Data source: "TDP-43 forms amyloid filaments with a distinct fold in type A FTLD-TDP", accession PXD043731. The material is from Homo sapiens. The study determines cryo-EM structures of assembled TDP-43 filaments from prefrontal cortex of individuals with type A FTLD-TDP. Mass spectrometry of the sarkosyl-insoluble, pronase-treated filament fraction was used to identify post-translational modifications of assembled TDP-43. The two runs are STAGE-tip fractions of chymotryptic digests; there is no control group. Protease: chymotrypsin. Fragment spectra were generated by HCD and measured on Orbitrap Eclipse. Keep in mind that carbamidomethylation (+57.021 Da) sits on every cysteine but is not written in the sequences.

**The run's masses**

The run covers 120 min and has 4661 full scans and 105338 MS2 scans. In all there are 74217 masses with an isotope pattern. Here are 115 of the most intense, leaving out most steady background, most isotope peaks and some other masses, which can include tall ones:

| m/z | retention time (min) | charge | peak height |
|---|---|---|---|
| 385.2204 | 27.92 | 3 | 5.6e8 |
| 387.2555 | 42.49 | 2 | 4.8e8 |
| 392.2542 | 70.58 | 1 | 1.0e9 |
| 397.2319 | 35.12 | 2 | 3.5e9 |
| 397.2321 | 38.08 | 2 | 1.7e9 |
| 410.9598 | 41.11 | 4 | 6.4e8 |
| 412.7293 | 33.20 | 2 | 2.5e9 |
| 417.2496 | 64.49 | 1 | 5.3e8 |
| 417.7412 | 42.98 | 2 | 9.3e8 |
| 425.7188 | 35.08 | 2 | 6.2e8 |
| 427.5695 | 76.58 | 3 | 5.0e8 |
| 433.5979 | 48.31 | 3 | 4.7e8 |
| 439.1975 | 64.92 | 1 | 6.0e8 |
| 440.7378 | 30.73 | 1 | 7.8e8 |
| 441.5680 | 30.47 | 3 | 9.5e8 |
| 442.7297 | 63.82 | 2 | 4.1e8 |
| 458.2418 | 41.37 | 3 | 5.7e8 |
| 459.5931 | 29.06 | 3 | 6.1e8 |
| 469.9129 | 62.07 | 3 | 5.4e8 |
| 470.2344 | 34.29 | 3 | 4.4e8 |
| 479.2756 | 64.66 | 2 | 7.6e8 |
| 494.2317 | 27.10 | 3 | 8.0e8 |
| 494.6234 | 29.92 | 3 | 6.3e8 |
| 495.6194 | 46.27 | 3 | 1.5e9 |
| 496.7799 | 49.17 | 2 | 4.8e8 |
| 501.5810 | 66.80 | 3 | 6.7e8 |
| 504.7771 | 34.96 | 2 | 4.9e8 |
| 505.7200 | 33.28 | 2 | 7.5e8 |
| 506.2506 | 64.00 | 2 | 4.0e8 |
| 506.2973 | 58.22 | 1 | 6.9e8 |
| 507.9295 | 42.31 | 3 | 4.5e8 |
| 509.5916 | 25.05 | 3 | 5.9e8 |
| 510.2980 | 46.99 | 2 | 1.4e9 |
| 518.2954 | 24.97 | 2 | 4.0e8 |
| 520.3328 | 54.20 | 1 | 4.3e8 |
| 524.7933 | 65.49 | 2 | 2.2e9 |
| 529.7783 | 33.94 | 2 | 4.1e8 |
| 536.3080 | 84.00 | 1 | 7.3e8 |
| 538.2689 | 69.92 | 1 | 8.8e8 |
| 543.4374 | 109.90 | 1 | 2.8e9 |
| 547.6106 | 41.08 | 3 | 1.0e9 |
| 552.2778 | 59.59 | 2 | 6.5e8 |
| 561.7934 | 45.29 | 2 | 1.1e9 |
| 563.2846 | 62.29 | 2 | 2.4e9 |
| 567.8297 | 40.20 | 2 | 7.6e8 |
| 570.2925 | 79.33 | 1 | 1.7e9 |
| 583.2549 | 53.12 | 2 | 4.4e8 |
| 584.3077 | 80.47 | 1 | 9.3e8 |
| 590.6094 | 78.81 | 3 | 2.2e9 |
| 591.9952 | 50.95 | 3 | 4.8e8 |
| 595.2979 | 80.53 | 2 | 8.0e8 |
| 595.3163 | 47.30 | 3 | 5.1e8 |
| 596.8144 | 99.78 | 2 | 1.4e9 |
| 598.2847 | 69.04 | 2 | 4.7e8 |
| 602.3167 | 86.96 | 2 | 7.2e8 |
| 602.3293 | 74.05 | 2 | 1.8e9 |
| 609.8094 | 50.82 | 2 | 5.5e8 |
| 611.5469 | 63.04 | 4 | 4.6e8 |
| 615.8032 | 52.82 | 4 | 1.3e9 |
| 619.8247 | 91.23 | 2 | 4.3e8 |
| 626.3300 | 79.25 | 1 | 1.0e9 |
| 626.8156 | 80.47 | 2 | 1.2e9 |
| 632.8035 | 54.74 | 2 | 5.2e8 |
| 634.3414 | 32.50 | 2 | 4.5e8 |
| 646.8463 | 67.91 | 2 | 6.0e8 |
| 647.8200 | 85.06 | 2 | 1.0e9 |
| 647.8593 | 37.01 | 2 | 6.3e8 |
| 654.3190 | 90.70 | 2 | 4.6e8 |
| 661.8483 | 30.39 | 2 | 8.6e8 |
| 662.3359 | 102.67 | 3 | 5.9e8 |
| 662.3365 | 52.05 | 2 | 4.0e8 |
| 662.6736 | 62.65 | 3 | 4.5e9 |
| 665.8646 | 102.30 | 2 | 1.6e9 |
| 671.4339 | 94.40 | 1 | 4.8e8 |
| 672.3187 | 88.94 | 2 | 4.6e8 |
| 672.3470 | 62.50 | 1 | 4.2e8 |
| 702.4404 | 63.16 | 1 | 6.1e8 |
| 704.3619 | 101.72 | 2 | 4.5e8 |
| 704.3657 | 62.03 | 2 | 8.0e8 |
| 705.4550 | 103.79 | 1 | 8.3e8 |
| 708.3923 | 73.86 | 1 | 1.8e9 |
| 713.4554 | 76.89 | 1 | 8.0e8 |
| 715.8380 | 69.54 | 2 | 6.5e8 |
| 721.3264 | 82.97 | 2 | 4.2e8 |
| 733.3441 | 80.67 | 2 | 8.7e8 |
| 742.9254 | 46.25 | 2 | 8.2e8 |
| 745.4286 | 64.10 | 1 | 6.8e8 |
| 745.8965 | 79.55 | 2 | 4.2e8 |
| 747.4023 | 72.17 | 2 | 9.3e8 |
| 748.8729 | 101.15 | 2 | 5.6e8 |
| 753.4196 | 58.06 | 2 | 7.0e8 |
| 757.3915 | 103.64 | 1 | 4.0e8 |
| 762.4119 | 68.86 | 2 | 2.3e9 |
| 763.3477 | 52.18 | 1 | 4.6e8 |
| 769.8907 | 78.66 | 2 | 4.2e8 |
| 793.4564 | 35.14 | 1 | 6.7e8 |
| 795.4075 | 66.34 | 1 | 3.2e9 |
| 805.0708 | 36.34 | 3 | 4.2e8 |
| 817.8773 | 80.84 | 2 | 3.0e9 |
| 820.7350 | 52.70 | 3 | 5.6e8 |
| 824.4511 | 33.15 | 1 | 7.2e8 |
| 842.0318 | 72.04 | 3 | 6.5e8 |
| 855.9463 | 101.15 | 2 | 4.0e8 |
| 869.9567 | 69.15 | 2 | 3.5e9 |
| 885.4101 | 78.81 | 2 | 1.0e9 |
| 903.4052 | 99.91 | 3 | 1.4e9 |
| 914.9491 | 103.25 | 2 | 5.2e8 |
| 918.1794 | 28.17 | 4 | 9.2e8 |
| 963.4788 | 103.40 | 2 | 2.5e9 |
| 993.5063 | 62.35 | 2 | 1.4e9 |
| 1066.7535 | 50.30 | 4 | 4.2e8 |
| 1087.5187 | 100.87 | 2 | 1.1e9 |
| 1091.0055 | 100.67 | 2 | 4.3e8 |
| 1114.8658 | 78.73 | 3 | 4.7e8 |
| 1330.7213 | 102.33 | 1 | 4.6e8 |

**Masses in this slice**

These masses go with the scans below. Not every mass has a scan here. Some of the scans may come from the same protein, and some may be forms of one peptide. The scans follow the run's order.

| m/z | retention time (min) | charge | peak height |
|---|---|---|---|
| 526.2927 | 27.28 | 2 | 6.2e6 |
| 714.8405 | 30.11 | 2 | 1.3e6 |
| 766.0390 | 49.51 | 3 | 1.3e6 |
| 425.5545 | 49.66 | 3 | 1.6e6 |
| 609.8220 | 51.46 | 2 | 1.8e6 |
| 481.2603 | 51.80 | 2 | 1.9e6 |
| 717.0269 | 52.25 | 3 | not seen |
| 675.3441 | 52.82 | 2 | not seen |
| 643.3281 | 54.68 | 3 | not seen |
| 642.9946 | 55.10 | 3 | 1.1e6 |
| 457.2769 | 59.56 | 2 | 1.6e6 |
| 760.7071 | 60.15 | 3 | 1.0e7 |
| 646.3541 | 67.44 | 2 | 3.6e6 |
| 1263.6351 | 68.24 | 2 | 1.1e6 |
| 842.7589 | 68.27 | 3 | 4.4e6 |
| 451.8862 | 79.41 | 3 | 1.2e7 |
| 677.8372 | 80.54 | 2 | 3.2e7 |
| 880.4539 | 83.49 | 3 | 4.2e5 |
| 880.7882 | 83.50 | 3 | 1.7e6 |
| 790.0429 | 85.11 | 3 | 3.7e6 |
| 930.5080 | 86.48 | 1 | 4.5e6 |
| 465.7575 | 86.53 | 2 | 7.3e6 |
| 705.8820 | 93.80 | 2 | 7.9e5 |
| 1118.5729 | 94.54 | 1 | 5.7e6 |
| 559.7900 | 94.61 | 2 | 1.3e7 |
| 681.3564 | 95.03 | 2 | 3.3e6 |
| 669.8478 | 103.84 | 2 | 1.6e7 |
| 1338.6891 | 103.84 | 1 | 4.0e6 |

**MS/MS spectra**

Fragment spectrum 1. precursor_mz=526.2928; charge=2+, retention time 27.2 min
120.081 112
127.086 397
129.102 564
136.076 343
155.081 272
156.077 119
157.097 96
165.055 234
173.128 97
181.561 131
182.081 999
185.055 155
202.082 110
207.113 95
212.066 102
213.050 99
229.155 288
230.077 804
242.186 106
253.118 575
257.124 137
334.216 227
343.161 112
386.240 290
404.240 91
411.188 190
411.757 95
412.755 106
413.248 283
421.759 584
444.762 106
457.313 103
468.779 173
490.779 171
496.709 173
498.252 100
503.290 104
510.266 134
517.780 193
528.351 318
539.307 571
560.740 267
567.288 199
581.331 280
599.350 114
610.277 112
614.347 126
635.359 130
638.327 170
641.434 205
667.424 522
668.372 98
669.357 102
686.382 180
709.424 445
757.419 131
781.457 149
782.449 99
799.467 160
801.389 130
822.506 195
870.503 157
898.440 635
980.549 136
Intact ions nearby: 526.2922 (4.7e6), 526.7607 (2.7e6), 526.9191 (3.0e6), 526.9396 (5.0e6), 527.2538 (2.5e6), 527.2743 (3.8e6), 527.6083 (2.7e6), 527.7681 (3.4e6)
What each peak is: 182.081 y1 +Y, 253.118 y2 +A, 581.331 y5 +KSI, 709.424 y6 +K, 822.506 y7 +L, 411.757 y7++, 468.779 y8++ +N, 230.077 b2 +DN, 343.161 b3 +L, 599.350 b5 +KK, 686.382 b6 +S, 799.467 b7 +I, 870.503 b8 +A, 212.066 b2-H2O, 213.050 b2-NH3, 668.372 b6-H2O, 669.357 b6-NH3, 781.457 b7-H2O, 202.082 a2, 517.780 prec-NH3++, 457.313 int(LKKS), 136.076 immonium Y
Best match: DNLKKSIAY (99%)

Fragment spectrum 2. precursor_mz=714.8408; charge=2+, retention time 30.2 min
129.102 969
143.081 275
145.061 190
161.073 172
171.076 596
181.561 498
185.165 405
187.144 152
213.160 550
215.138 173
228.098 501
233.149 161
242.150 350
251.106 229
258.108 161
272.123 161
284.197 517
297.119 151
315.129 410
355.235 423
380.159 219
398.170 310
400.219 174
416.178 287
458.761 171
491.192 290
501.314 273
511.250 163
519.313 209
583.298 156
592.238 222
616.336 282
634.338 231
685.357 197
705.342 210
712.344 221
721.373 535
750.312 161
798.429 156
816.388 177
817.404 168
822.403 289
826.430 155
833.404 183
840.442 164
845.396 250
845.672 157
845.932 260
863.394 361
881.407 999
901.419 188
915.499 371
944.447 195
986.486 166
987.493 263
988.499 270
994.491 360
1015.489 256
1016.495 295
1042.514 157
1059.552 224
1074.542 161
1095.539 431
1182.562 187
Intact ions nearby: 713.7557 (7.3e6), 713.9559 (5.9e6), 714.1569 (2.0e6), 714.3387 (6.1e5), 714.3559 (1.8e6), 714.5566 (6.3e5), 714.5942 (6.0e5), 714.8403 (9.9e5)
What each peak is: 233.149 y2 +TL, 519.313 y5 +KTG, 634.338 y6 +D, 721.373 y7 +S, 881.407 y8 +C, 994.491 y9 +I, 1095.539 y10 +T, 1182.562 y11 +S, 145.061 b2 +GS, 215.138 y2-H2O, 616.336 y6-H2O, 863.394 y8-H2O, 228.098 b3-H2O, 315.129 b4-H2O, 416.178 b5-H2O, 705.342 prec-H2O++, 491.192 int(CSDK)
Best match: GSTSTICSDKTGTL via the M+1 peak (99%)

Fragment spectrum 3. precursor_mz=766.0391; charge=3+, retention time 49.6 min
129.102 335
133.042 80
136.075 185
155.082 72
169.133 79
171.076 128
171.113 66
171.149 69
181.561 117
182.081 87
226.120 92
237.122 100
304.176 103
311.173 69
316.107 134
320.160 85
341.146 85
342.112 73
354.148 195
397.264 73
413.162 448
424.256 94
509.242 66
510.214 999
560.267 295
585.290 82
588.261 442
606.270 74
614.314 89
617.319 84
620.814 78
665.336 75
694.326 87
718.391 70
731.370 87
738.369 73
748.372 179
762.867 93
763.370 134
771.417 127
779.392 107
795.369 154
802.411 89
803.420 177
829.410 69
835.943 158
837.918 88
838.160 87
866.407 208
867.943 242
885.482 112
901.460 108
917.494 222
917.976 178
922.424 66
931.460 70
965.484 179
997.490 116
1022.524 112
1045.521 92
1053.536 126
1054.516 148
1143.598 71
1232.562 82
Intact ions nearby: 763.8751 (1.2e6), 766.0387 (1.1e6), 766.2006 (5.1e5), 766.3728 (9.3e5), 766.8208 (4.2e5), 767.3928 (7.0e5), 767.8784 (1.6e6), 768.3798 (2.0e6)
What each peak is: 694.326 y6, 795.369 y7 +T, 866.407 y8 +A, 965.484 y9 +V, 803.420 y16++, 867.943 y17++ +E, 917.494 y18++ +V, 997.490 y19++ +C, 665.336 y19+++, 1054.516 y20++ +N, 1232.562 b12, 731.370 y7-CH4SO, 802.411 y8-CH4SO, 835.943 y17-CH4SO++, 885.482 y18-CH4SO++, 1022.524 y20-CH4SO++, 1045.521 y20-H2O++, 171.076 b2-H2O, 133.042 immonium C(cam)
Best match: STNCVEGTARGVVVATGDRTVM[Oxidation] (90%)

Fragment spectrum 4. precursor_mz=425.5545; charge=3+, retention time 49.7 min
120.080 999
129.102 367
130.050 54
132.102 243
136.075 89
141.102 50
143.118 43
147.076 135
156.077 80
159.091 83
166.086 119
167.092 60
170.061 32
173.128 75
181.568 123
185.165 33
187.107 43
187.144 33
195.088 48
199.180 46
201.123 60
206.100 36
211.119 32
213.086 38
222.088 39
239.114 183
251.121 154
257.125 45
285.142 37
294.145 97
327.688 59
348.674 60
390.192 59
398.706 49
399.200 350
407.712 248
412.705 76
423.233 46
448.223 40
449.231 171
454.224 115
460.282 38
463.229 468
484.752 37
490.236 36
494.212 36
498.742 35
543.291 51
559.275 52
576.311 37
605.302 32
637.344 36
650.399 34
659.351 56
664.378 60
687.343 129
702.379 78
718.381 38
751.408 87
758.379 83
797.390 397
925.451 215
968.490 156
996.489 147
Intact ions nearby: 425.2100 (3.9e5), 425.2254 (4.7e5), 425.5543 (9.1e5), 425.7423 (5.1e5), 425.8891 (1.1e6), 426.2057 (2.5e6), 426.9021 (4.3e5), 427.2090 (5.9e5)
What each peak is: 132.102 y1 +L, 239.114 b2 +TH, 285.142 b5++ +SRS, 797.390 b7 +ID, 399.200 b7++, 925.451 b8 +Q, 463.229 b8++, 996.489 b9 +A, 498.742 b9++, 390.192 b7-H2O++, 454.224 b8-H2O++, 490.236 b9-NH3++, 211.119 a2, 968.490 a9, 173.128 int(SI-CO), 201.123 int(SI), 120.080 immonium F
Best match: THSRSIDQAFL (95%)

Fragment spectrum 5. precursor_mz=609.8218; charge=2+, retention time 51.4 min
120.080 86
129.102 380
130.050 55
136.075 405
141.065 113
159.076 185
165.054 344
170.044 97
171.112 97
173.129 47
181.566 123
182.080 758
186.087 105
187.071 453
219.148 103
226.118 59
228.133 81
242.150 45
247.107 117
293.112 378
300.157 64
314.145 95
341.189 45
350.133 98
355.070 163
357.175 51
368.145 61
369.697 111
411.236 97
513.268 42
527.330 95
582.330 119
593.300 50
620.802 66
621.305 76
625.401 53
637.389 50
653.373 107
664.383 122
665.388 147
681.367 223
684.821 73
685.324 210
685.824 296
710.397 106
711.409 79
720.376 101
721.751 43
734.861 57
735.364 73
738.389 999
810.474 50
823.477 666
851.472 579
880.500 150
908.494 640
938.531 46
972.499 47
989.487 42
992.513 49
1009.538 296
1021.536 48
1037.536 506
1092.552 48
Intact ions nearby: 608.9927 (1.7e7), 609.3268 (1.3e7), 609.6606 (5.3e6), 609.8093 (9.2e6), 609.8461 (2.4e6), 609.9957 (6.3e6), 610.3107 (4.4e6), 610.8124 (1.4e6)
What each peak is: nothing assigned
Best match: no confident match

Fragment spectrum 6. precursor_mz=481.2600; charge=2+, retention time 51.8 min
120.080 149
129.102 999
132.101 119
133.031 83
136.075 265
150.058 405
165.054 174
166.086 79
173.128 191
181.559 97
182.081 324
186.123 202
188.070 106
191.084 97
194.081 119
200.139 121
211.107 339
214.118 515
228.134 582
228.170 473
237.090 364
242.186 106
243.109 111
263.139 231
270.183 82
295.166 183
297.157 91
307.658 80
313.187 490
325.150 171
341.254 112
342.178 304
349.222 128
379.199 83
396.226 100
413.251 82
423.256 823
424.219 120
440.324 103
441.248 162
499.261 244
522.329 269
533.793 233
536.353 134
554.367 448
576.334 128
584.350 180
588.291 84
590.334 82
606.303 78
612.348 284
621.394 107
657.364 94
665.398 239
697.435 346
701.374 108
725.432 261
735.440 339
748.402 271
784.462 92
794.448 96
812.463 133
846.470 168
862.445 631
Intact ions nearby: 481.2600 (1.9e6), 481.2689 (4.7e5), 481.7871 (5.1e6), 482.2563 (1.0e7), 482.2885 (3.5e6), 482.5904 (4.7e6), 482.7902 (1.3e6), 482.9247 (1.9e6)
What each peak is: 150.058 y1 +M, 237.090 y2 +S, 748.402 y6, 862.445 y7 +N, 214.118 b2 +VN, 499.261 b4 +ER, 612.348 b5 +L, 725.432 b6 +I, 812.463 b7 +S, 325.150 b3-H2O, 794.448 b7-H2O, 186.123 a2, 584.350 a5, 697.435 a6, 784.462 a7
Best match: VNERLISM (99%)

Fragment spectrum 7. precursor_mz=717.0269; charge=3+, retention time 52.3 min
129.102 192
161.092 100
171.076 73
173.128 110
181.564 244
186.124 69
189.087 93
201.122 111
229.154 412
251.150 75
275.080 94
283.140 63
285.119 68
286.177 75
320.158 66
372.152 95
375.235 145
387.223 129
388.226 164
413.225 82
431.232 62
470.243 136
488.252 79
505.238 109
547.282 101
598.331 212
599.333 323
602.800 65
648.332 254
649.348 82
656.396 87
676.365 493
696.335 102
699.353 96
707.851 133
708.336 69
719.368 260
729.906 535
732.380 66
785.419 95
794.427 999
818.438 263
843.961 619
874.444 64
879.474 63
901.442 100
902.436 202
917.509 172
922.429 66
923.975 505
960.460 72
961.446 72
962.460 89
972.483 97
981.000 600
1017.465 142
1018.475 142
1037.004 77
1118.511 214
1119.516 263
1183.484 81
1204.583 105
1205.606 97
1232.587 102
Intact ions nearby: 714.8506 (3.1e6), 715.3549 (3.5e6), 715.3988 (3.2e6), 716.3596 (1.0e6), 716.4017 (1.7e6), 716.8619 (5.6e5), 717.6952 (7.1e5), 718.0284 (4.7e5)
Against scan 3, the neutral mass is about 147.04 Da lighter. Shifted by that mass, divided by the ion's charge: that scan's y6 to 547.282 (y5 here), y7 to 648.332 (y6 here), y8 to 719.368 (y7 here), y9 to 818.438 (y8 here), y16++ to 729.906 (y15++ here).
What each peak is: 375.235 y3 +RTV, 547.282 y5 +GD, 648.332 y6 +T, 719.368 y7 +A, 818.438 y8 +V, 917.509 y9 +V, 729.906 y15++, 794.427 y16++ +E, 843.961 y17++ +V, 923.975 y18++ +C, 981.000 y19++ +N, 189.087 b2 +ST, 201.122 y2-H2O, 785.419 y16-H2O++, 972.483 y19-NH3++, 171.076 b2-H2O, 285.119 b3-H2O, 161.092 a2, 275.080 int(NC)
Best match: STNCVEGTARGVVVATGDRTV (99%)

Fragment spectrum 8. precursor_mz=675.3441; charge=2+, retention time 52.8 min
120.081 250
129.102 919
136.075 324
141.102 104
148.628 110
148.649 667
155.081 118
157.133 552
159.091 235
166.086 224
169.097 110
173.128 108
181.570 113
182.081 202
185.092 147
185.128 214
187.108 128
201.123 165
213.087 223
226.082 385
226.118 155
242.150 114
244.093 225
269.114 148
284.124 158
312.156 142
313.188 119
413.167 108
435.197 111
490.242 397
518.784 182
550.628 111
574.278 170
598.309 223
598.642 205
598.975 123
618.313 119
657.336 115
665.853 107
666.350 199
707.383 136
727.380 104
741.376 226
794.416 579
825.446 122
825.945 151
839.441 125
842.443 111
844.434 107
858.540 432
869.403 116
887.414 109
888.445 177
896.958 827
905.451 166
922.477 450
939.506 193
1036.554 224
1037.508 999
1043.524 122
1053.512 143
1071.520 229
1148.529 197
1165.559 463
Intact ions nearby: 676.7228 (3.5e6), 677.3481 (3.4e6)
What each peak is: 166.086 y1 +F, 707.383 y6, 794.416 y7 +S, 922.477 y8 +Q, 1037.508 y9 +D, 1165.559 y10 +Q, 185.128 b2 +AL, 313.188 b3 +Q, 1071.520 b10, 905.451 y8-NH3, 1148.529 y10-NH3, 574.278 y10-H2O++, 1053.512 b10-H2O, 157.133 a2, 1043.524 a10, 120.081 immonium F
Best match: ALQDQSQRGSLF (99%)

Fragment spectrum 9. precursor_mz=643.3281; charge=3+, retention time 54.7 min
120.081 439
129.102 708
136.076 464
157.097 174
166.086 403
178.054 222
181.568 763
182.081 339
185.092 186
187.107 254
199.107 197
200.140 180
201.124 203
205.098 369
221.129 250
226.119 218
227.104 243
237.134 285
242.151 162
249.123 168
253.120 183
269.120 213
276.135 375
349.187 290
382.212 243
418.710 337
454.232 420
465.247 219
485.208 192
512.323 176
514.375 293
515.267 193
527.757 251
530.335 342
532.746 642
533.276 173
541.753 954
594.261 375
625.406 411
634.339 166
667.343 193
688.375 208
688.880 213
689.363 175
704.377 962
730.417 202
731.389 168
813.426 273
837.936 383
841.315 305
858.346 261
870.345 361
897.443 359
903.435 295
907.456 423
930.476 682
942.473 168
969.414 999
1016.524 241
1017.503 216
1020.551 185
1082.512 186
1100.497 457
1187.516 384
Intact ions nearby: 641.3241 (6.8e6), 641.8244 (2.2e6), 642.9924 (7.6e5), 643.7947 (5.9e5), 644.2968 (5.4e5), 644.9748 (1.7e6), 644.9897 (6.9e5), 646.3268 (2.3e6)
What each peak is: 166.086 y1 +F, 704.377 y6, 930.476 y8 +PE, 1017.503 y9 +S, 237.134 b2 +VH, 465.247 b4 +VE, 813.426 b8, 120.081 immonium F
Best match: VHVEPPPGPSPEPSTRPF via the M+1 peak (90%)

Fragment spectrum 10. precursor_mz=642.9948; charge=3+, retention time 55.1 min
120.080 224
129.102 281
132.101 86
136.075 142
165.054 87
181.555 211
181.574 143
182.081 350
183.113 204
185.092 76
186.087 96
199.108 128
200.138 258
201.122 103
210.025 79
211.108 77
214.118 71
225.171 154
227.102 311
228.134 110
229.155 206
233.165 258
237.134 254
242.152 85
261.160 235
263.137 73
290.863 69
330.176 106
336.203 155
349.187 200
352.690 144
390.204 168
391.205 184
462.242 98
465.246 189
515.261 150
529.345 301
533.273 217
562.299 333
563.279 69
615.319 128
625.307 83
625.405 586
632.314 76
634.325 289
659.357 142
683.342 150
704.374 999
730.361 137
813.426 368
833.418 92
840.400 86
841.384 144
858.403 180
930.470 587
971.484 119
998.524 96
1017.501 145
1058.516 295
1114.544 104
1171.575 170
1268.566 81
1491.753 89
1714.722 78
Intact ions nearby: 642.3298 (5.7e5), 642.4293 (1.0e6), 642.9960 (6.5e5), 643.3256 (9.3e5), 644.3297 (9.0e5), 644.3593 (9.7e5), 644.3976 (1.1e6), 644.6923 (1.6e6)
What each peak is: 263.137 y2 +PF, 704.374 y6, 352.690 y6++, 833.418 y7 +E, 930.470 y8 +P, 1017.501 y9 +S, 1114.544 y10 +P, 1171.575 y11 +G, 683.342 y13++ +PP, 237.134 b2 +VH, 336.203 b3 +V, 465.246 b4 +E, 562.299 b5 +P, 659.357 b6 +P, 330.176 b6++, 813.426 b8 +PG, 349.187 int(PPPG), 533.273 int(PPPGPS), 120.080 immonium F
Best match: VHVEPPPGPSPEPSTRPF (99%)

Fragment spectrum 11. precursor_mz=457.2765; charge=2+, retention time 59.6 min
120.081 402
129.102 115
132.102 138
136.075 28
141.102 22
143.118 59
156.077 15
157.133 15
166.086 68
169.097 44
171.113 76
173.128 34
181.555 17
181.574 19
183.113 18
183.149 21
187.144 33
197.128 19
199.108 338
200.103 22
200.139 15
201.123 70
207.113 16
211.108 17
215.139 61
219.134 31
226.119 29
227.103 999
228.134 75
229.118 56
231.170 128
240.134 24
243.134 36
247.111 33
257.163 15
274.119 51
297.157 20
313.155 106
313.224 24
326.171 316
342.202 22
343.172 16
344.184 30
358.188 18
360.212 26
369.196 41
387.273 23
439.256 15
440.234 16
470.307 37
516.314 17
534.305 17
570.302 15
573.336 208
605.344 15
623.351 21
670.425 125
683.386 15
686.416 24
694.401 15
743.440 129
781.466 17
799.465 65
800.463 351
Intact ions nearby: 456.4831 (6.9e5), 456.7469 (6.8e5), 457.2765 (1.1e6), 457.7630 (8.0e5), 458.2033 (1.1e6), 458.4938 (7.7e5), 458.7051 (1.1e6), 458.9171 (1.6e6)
What each peak is: 132.102 y1 +L, 231.170 y2 +V, 387.273 y3 +R, 516.314 y4 +E, 573.336 y5 +G, 686.416 y6 +L, 743.440 y7 +G, 800.463 y8 +G, 171.113 b2 +LG, 228.134 b3 +G, 683.386 b7, 143.118 a2, 200.139 a3, 343.172 int(GER)
Best match: LGGLGERVL (99%)

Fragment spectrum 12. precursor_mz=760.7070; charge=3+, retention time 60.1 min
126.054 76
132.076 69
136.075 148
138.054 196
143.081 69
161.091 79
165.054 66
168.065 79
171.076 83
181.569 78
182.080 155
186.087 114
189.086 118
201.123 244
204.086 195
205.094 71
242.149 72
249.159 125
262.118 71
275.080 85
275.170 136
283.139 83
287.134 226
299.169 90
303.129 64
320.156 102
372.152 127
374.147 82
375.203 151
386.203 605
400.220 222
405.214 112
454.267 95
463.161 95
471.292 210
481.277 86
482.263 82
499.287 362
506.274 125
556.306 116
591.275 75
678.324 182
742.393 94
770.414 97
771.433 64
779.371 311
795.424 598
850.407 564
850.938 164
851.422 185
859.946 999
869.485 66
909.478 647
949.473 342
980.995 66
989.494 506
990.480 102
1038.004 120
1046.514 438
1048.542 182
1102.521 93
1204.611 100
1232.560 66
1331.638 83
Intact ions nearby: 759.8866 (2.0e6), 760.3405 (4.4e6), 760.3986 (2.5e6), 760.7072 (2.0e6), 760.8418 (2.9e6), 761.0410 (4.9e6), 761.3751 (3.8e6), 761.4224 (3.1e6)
Relative to scan 3, this peptide measures about 16.00 Da lighter. The peaks in common include that scan's b12. Moved by the same mass, divided by the ion's charge: scan 3's y6 to 678.324, y7 to 779.371, y8 to 850.407, y9 to 949.473, y16++ to 795.424.
What each peak is: 506.274 y4, 678.324 y6 +GD, 779.371 y7 +T, 850.407 y8 +A, 949.473 y9 +V, 1048.542 y10 +V, 795.424 y16++, 859.946 y17++ +E, 909.478 y18++ +V, 989.494 y19++ +C, 1046.514 y20++ +N, 189.086 b2 +ST, 303.129 b3 +N, 463.161 b4 +C, 1232.560 b12, 1331.638 b13 +V, 850.938 y17-H2O++, 1038.004 y20-NH3++, 171.076 b2-H2O, 161.091 a2, 201.123 int(TV), 275.080 int(NC), 374.147 int(NCV)
Best match: STNCVEGTARGVVVATGDRTVM (99%)

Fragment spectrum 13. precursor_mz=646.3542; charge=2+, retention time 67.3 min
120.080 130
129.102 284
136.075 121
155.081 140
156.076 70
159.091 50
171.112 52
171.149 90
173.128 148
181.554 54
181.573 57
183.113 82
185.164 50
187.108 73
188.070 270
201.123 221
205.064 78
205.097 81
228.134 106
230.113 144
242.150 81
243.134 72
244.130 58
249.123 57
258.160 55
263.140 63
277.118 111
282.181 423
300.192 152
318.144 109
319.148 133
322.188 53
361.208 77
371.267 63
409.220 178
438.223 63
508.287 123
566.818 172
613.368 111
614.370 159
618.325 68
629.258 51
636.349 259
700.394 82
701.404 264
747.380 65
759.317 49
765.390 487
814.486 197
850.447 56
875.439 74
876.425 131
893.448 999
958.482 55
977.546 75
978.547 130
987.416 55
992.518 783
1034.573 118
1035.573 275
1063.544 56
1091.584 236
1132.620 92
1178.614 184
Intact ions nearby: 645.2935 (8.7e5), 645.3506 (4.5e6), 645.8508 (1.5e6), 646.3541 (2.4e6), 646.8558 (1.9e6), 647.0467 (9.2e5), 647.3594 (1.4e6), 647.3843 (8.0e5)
What each peak is: 322.188 y2 +RF, 409.220 y3 +S, 508.287 y4 +V, 636.349 y5 +Q, 765.390 y6 +E, 893.448 y7 +Q, 992.518 y8 +V, 1091.584 y9 +V, 1178.614 y10 +S, 201.123 b2 +LS, 300.192 b3 +V, 747.380 y6-H2O, 875.439 y7-H2O, 876.425 y7-NH3, 438.223 y7-H2O++, 183.113 b2-H2O, 282.181 b3-H2O, 173.128 a2, 187.108 int(SV), 228.134 int(VQ), 120.080 immonium F
Best match: LSVVQEQVSRF (99%)

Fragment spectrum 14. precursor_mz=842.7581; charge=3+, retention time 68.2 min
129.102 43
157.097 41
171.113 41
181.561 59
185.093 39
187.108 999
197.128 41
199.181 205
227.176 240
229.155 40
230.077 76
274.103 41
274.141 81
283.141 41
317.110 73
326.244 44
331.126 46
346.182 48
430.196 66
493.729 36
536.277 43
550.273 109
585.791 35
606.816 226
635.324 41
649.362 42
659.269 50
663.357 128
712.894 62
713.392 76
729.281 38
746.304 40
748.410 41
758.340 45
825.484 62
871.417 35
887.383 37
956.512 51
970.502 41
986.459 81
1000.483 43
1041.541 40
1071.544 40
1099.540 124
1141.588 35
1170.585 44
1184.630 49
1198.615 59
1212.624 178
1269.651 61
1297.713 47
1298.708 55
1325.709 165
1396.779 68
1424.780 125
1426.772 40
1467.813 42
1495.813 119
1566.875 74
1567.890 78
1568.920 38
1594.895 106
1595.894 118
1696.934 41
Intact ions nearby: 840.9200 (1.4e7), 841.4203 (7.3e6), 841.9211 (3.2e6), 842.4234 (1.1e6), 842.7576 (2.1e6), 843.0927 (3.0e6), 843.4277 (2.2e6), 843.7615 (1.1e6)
What each peak is: 187.108 y2 +PA, 274.141 y3 +S, 227.176 b2 +II, 326.244 b3 +V, 956.512 b8, 1141.588 b10 +QG, 1212.624 b11 +A, 606.816 b11++, 1325.709 b12 +I, 663.357 b12++, 1424.780 b13 +V, 712.894 b13++, 1495.813 b14 +A, 748.410 b14++, 1594.895 b15 +V, 1170.585 b23++, 199.181 a2, 1184.630 a11, 1297.713 a12, 1396.779 a13, 1467.813 a14, 129.102 int(GV-CO), 157.097 int(GV), 171.113 int(VA), 185.093 int(SP), 230.077 int(ND), 274.103 int(TGD), 317.110 int(NDS), 331.126 int(TGDG), 713.392 b13++ isotope, 1298.708 a12 isotope, 1595.894 b15 isotope
Best match: IIVEGCQRQGAIVAVTGDGVNDSPA (90%)

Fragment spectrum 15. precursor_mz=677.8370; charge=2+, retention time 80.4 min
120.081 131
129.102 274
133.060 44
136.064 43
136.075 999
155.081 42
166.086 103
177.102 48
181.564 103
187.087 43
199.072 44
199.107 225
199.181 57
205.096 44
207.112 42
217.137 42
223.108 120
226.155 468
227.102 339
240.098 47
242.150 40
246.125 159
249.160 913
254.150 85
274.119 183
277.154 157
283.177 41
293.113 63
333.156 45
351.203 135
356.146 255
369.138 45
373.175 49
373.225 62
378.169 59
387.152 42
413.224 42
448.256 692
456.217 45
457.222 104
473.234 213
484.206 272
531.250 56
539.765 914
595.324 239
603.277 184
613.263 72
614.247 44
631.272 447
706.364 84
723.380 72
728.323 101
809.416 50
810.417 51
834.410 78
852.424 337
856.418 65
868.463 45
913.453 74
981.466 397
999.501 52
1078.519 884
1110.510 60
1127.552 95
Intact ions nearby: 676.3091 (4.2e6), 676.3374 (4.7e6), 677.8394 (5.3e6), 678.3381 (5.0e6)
What each peak is: 166.086 y1 +F, 223.108 y2 +G, 351.203 y3 +K, 448.256 y4 +P, 595.324 y5 +F, 723.380 y6 +Q, 852.424 y7 +E, 981.466 y8 +E, 1078.519 y9 +P, 539.765 y9++, 277.154 b2 +YL, 205.096 y2-H2O, 834.410 y7-H2O, 531.250 y9-NH3++, 249.160 a2, 199.107 int(PE-CO), 226.155 int(PK), 227.102 int(PE), 283.177 int(PKG), 356.146 int(PEE), 369.138 int(EEQ-H2O), 373.225 int(FPK), 387.152 int(EEQ), 484.206 int(PEEQ), 631.272 int(PEEQF), 728.323 int(PEEQFP), 120.081 immonium F, 136.075 immonium Y
Best match: YLPEEQFPKGF (99%)

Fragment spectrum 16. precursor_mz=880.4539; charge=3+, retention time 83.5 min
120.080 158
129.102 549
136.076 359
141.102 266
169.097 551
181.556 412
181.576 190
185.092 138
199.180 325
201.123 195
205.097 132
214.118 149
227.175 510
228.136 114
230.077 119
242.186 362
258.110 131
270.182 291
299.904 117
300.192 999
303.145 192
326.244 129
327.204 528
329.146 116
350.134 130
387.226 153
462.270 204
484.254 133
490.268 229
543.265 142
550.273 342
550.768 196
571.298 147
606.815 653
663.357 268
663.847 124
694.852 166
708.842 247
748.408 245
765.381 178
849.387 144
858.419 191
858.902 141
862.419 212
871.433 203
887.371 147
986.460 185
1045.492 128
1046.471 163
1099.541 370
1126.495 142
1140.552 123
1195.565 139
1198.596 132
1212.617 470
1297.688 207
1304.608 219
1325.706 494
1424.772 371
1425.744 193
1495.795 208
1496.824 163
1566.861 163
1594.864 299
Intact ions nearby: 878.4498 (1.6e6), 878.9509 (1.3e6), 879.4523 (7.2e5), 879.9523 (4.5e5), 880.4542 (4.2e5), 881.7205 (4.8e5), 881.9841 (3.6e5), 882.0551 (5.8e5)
Against scan 14, this peptide measures about 113.09 Da heavier. The peaks in common include that scan's b11, b11++, b12, b12++, b13, b14, b14++ and b15. Shifted by that mass: scan 14's y2 to 300.192 (y3 here), y3 to 387.226 (y4 here).
What each peak is: 300.192 y3 +PAL, 387.226 y4 +S, 1045.492 y11, 227.175 b2 +II, 326.244 b3 +V, 571.298 b10++, 1212.617 b11 +A, 606.815 b11++, 1325.706 b12 +I, 663.357 b12++, 1424.772 b13 +V, 1495.795 b14 +A, 748.408 b14++, 1594.864 b15 +V, 1198.596 y24-NH3++, 199.180 a2, 230.077 int(GDG), 270.182 int(VAV), 329.146 int(VND)
Best match: IIVEGCQRQGAIVAVTGDGVNDSPAL (90%)

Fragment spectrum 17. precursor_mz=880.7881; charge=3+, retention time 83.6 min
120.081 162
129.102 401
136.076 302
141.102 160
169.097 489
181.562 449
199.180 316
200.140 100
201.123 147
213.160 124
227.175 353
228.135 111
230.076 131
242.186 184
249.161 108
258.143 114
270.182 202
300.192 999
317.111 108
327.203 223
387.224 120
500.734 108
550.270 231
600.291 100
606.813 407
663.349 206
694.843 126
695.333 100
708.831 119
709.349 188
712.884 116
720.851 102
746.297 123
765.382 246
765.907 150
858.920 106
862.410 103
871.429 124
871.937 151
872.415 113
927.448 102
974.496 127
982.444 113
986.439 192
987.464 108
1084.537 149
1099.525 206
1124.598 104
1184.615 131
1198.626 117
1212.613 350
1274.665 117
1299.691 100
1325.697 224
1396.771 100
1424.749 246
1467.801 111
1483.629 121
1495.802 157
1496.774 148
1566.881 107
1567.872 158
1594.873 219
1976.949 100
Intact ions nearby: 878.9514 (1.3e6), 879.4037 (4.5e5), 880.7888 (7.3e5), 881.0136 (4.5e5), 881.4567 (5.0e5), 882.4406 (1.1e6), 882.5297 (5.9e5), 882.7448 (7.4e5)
What each peak is: 300.192 y3 +PAL, 387.224 y4 +S, 227.175 b2 +II, 1212.613 b11, 606.813 b11++, 1325.697 b12 +I, 663.349 b12++, 1424.749 b13 +V, 712.884 b13++, 1495.802 b14 +A, 1594.873 b15 +V, 199.180 a2, 1184.615 a11, 1396.771 a13, 1467.801 a14, 1566.881 a15, 230.076 int(GDG), 258.143 int(VTG), 270.182 int(VAV), 317.111 int(NDS), 1567.872 a15 isotope
Best match: IIVEGCQRQGAIVAVTGDGVNDSPAL via the M+1 peak (90%)

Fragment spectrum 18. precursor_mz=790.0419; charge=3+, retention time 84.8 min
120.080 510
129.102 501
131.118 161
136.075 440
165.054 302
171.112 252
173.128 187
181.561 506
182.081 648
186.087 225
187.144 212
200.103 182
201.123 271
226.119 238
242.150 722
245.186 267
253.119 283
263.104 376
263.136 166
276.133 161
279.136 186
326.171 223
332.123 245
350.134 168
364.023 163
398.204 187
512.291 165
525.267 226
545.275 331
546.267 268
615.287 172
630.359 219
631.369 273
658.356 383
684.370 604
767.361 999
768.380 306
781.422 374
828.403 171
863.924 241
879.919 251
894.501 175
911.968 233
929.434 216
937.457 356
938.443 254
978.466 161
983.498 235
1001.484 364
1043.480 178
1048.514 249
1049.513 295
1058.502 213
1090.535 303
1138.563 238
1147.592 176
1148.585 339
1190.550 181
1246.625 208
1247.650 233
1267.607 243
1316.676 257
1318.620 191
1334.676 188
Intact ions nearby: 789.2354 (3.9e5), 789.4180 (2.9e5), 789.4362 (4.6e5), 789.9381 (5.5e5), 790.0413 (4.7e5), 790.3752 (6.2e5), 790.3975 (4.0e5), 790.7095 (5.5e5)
What each peak is: 182.081 y1 +Y, 253.119 y2 +A, 242.150 b2 +LQ, 684.370 b6, 781.422 b7 +P, 894.501 b8 +L, 1138.563 b10 +DE, 1267.607 b11 +E, 828.403 b14++ +MKE, 863.924 b15++ +A, 937.457 b16++ +F, 1001.484 b17++ +Q, 1058.502 b18++ +N, 350.134 y3-NH3, 1049.513 b18-H2O++, 326.171 int(PLD), 120.080 immonium F, 136.075 immonium Y
Best match: LQGKEQPLDEEMKEAFQNAY (99%)

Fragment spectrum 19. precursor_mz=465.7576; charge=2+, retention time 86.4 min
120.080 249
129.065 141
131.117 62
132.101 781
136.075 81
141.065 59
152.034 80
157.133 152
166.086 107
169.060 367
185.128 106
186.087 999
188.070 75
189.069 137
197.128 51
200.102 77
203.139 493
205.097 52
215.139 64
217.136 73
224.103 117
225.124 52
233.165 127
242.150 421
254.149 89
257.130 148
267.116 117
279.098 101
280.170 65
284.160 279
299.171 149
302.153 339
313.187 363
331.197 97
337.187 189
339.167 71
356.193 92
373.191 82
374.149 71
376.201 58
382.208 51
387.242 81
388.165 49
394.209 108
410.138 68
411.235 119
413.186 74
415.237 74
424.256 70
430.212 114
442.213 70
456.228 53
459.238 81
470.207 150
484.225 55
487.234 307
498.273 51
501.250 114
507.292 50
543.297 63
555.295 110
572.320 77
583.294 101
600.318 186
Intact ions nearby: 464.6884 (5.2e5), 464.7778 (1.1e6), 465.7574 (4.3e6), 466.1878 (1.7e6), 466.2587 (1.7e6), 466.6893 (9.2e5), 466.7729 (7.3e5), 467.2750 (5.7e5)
What each peak is: 132.101 y1 +L, 203.139 y2 +A, 331.197 y3 +Q, 186.087 b2 +GQ, 299.171 b3 +I, 356.193 b4 +G, 487.234 b5 +M, 600.318 b6 +I, 185.128 y2-H2O, 313.187 y3-H2O, 169.060 b2-NH3, 339.167 b4-NH3, 470.207 b5-NH3, 583.294 b6-NH3, 459.238 a5, 572.320 a6, 302.153 int(IGM), 373.191 int(MIQ), 415.237 int(IGMI), 430.212 int(QIGM)
Best match: GQIGMIQAL (98%)

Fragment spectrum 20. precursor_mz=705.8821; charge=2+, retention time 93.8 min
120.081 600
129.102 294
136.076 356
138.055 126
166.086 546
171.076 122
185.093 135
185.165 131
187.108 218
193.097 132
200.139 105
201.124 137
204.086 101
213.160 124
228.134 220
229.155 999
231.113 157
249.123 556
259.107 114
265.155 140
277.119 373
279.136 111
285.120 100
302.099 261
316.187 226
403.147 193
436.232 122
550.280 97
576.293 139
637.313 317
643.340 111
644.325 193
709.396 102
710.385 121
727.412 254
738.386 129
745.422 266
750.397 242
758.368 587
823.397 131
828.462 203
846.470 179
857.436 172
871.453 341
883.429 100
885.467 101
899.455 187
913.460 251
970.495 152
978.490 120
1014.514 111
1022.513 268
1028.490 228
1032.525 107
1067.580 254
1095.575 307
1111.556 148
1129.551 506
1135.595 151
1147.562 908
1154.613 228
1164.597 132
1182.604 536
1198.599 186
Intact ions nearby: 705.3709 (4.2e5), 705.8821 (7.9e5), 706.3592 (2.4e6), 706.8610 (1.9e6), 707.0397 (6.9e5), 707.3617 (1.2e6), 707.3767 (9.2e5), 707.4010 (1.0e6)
What each peak is: 229.155 y2 +PL, 316.187 y3 +S, 1014.514 y8, 1111.556 y9 +P, 1198.599 y10 +S, 213.160 b2 +VL, 899.455 b7, 1095.575 b9 +PV, 1182.604 b10 +S, 978.490 b8-H2O, 1164.597 b10-H2O, 185.165 a2, 1067.580 a9, 1154.613 a10
Best match: VLSPRCWPVSPL (98%)

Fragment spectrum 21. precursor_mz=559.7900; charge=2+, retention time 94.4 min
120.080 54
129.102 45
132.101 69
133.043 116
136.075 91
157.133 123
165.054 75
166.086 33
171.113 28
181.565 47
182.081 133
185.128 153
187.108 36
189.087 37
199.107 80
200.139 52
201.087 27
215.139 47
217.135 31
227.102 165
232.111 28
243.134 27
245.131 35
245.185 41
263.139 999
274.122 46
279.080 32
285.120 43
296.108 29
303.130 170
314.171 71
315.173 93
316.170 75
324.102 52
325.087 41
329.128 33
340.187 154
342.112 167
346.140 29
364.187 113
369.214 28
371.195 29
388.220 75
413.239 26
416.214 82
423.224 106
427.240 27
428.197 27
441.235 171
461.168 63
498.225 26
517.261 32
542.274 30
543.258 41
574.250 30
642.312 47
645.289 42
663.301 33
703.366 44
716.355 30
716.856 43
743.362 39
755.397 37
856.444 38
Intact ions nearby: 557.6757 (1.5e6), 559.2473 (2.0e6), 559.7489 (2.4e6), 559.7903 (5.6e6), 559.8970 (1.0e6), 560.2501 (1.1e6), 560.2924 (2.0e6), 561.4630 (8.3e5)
What each peak is: 166.086 y1 +F, 263.139 y2 +P, 364.187 y3 +T, 703.366 y6 +PEI, 189.087 b2 +TS, 303.130 b3 +N, 416.214 b4 +I, 642.312 b6 +PE, 755.397 b7 +I, 856.444 b8 +T, 285.120 b3-H2O, 388.220 a4, 340.187 int(IPE), 441.235 int(PEIT), 120.080 immonium F
Best match: TSNIPEITPF (99%)

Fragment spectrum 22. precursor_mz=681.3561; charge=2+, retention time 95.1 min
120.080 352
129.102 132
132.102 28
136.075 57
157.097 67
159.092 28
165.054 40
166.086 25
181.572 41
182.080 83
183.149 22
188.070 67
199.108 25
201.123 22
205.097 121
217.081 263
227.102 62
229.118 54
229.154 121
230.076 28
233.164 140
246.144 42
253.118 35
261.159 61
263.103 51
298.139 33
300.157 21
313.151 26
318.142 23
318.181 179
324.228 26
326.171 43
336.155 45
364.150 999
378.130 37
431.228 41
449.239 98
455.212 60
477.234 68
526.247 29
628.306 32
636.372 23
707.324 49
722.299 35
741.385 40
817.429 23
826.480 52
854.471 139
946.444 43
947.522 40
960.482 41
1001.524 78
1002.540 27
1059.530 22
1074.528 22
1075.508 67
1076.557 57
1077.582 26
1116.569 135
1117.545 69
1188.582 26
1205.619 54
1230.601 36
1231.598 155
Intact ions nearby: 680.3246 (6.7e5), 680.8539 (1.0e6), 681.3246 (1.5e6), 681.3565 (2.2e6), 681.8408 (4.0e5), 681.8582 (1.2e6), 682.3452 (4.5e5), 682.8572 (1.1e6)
What each peak is: 132.102 y1 +L, 246.144 y2 +N, 947.522 y8, 1076.557 y9 +E, 1205.619 y10 +E, 157.097 b2 +GV, 628.306 b6, 741.385 b7 +L, 854.471 b8 +I, 1001.524 b9 +F, 1116.569 b10 +D, 1230.601 b11 +N, 229.118 y2-NH3, 1059.530 y9-NH3, 1188.582 y10-NH3, 129.102 a2, 826.480 a8, 120.080 immonium F
Best match: GVEEGRLIFDNL (99%)

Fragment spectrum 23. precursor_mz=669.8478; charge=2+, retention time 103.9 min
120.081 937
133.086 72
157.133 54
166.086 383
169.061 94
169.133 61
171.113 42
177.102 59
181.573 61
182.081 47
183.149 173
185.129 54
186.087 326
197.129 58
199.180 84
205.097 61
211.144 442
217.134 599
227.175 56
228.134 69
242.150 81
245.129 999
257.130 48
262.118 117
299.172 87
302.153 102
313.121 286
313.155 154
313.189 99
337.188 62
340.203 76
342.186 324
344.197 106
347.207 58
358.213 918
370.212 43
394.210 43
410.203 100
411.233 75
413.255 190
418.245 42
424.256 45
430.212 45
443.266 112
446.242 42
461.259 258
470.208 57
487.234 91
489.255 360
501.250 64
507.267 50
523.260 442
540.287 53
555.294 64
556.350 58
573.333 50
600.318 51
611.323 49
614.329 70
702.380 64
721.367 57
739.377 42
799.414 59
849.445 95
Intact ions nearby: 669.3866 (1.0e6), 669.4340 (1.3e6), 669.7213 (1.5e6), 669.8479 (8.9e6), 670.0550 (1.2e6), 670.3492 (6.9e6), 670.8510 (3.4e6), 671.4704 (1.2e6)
Against scan 19, the neutral mass is about 408.18 Da heavier. The peaks in common include that scan's b2, b3, b5 and b6. Moved by the same mass: that scan's y1 to 540.287 (y5 here), y2 to 611.323 (y6 here), y3 to 739.377 (y7 here).
What each peak is: 166.086 y1 +F, 313.155 y2 +F, 540.287 y5 +LGG, 611.323 y6 +A, 739.377 y7 +Q, 186.087 b2 +GQ, 299.172 b3 +I, 487.234 b5 +GM, 600.318 b6 +I, 799.414 b8 +QA, 169.061 b2-NH3, 470.208 b5-NH3, 228.134 int(LGG), 242.150 int(ALG), 262.118 int(GGF), 302.153 int(IGM), 313.189 int(IQA), 370.212 int(QALG), 430.212 int(QIGM), 120.081 immonium F
Best match: GQIGMIQALGGFF (99%)

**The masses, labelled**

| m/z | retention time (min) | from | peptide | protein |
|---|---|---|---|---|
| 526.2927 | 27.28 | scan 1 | DNLKKSIAY | ATP1A3 (or a close relative) |
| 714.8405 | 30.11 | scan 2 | GSTSTICSDKTGTL via the M+1 peak | ATP1A3 (or a close relative) |
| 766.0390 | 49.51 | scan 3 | STNCVEGTARGVVVATGDRTVM[Oxidation] | ATP1A3 |
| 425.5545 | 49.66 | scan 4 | THSRSIDQAFL | SCAI |
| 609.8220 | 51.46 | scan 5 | not assigned | - |
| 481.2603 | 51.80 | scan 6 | VNERLISM | ATP1A3 (or a close relative) |
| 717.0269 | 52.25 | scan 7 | STNCVEGTARGVVVATGDRTV | ATP1A3 |
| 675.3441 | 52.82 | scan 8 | ALQDQSQRGSLF | SCAI |
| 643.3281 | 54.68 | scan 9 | VHVEPPPGPSPEPSTRPF via the M+1 peak | CUL9 |
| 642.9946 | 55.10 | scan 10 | VHVEPPPGPSPEPSTRPF | CUL9 |
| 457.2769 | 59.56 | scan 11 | LGGLGERVL | ATP1A3 (or a close relative) |
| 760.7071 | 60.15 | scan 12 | STNCVEGTARGVVVATGDRTVM | ATP1A3 |
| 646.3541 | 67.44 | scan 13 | LSVVQEQVSRF | CUL9 |
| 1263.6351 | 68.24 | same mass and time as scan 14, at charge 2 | IIVEGCQRQGAIVAVTGDGVNDSPA | ATP1A3 (or a close relative) |
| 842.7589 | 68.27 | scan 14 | IIVEGCQRQGAIVAVTGDGVNDSPA | ATP1A3 (or a close relative) |
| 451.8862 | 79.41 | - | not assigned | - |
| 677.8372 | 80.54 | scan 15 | YLPEEQFPKGF | ATP1A3 |
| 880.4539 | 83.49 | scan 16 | IIVEGCQRQGAIVAVTGDGVNDSPAL | ATP1A3 (or a close relative) |
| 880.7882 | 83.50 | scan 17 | IIVEGCQRQGAIVAVTGDGVNDSPAL via the M+1 peak | ATP1A3 (or a close relative) |
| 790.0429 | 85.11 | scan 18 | LQGKEQPLDEEMKEAFQNAY | ATP1A3 |
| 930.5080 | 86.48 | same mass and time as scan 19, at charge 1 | GQIGMIQAL | ATP1A3 (or a close relative) |
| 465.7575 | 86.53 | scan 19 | GQIGMIQAL | ATP1A3 (or a close relative) |
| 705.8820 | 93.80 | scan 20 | VLSPRCWPVSPL | CUL9 |
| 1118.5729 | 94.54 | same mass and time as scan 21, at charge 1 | TSNIPEITPF | ATP1A3 (or a close relative) |
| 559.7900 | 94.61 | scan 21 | TSNIPEITPF | ATP1A3 (or a close relative) |
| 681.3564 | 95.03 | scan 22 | GVEEGRLIFDNL | ATP1A3 (or a close relative) |
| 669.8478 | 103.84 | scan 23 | GQIGMIQALGGFF | ATP1A3 (or a close relative) |
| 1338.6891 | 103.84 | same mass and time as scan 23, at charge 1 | GQIGMIQALGGFF | ATP1A3 (or a close relative) |

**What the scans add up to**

- Scans 1, 2, 3, 6, 7, 11, 12, 14, 15, 16, 17, 18, 19, 21, 22 and 23: 14 peptides of Sodium/potassium-transporting ATPase subunit alpha-3 (ATP1A3, P13637). These scans cover residues 236-257, 358-371, 513-532, 535-543, 549-559, 690-715, 751-768, 771-780, 835-842 and 845-857 of its 1013 residues. 10 of the peptides could also come from a close relative.
- Scans 4 and 8: 2 peptides of Protein SCAI (SCAI, Q8N9R8). These scans cover residues 464-475 and 519-529 of its 606 residues.
- Scans 9, 10, 13 and 20: 3 peptides of Cullin-9 (CUL9, Q8IWT3). These scans cover residues 1430-1447, 1477-1487 and 1699-1710 of its 2517 residues.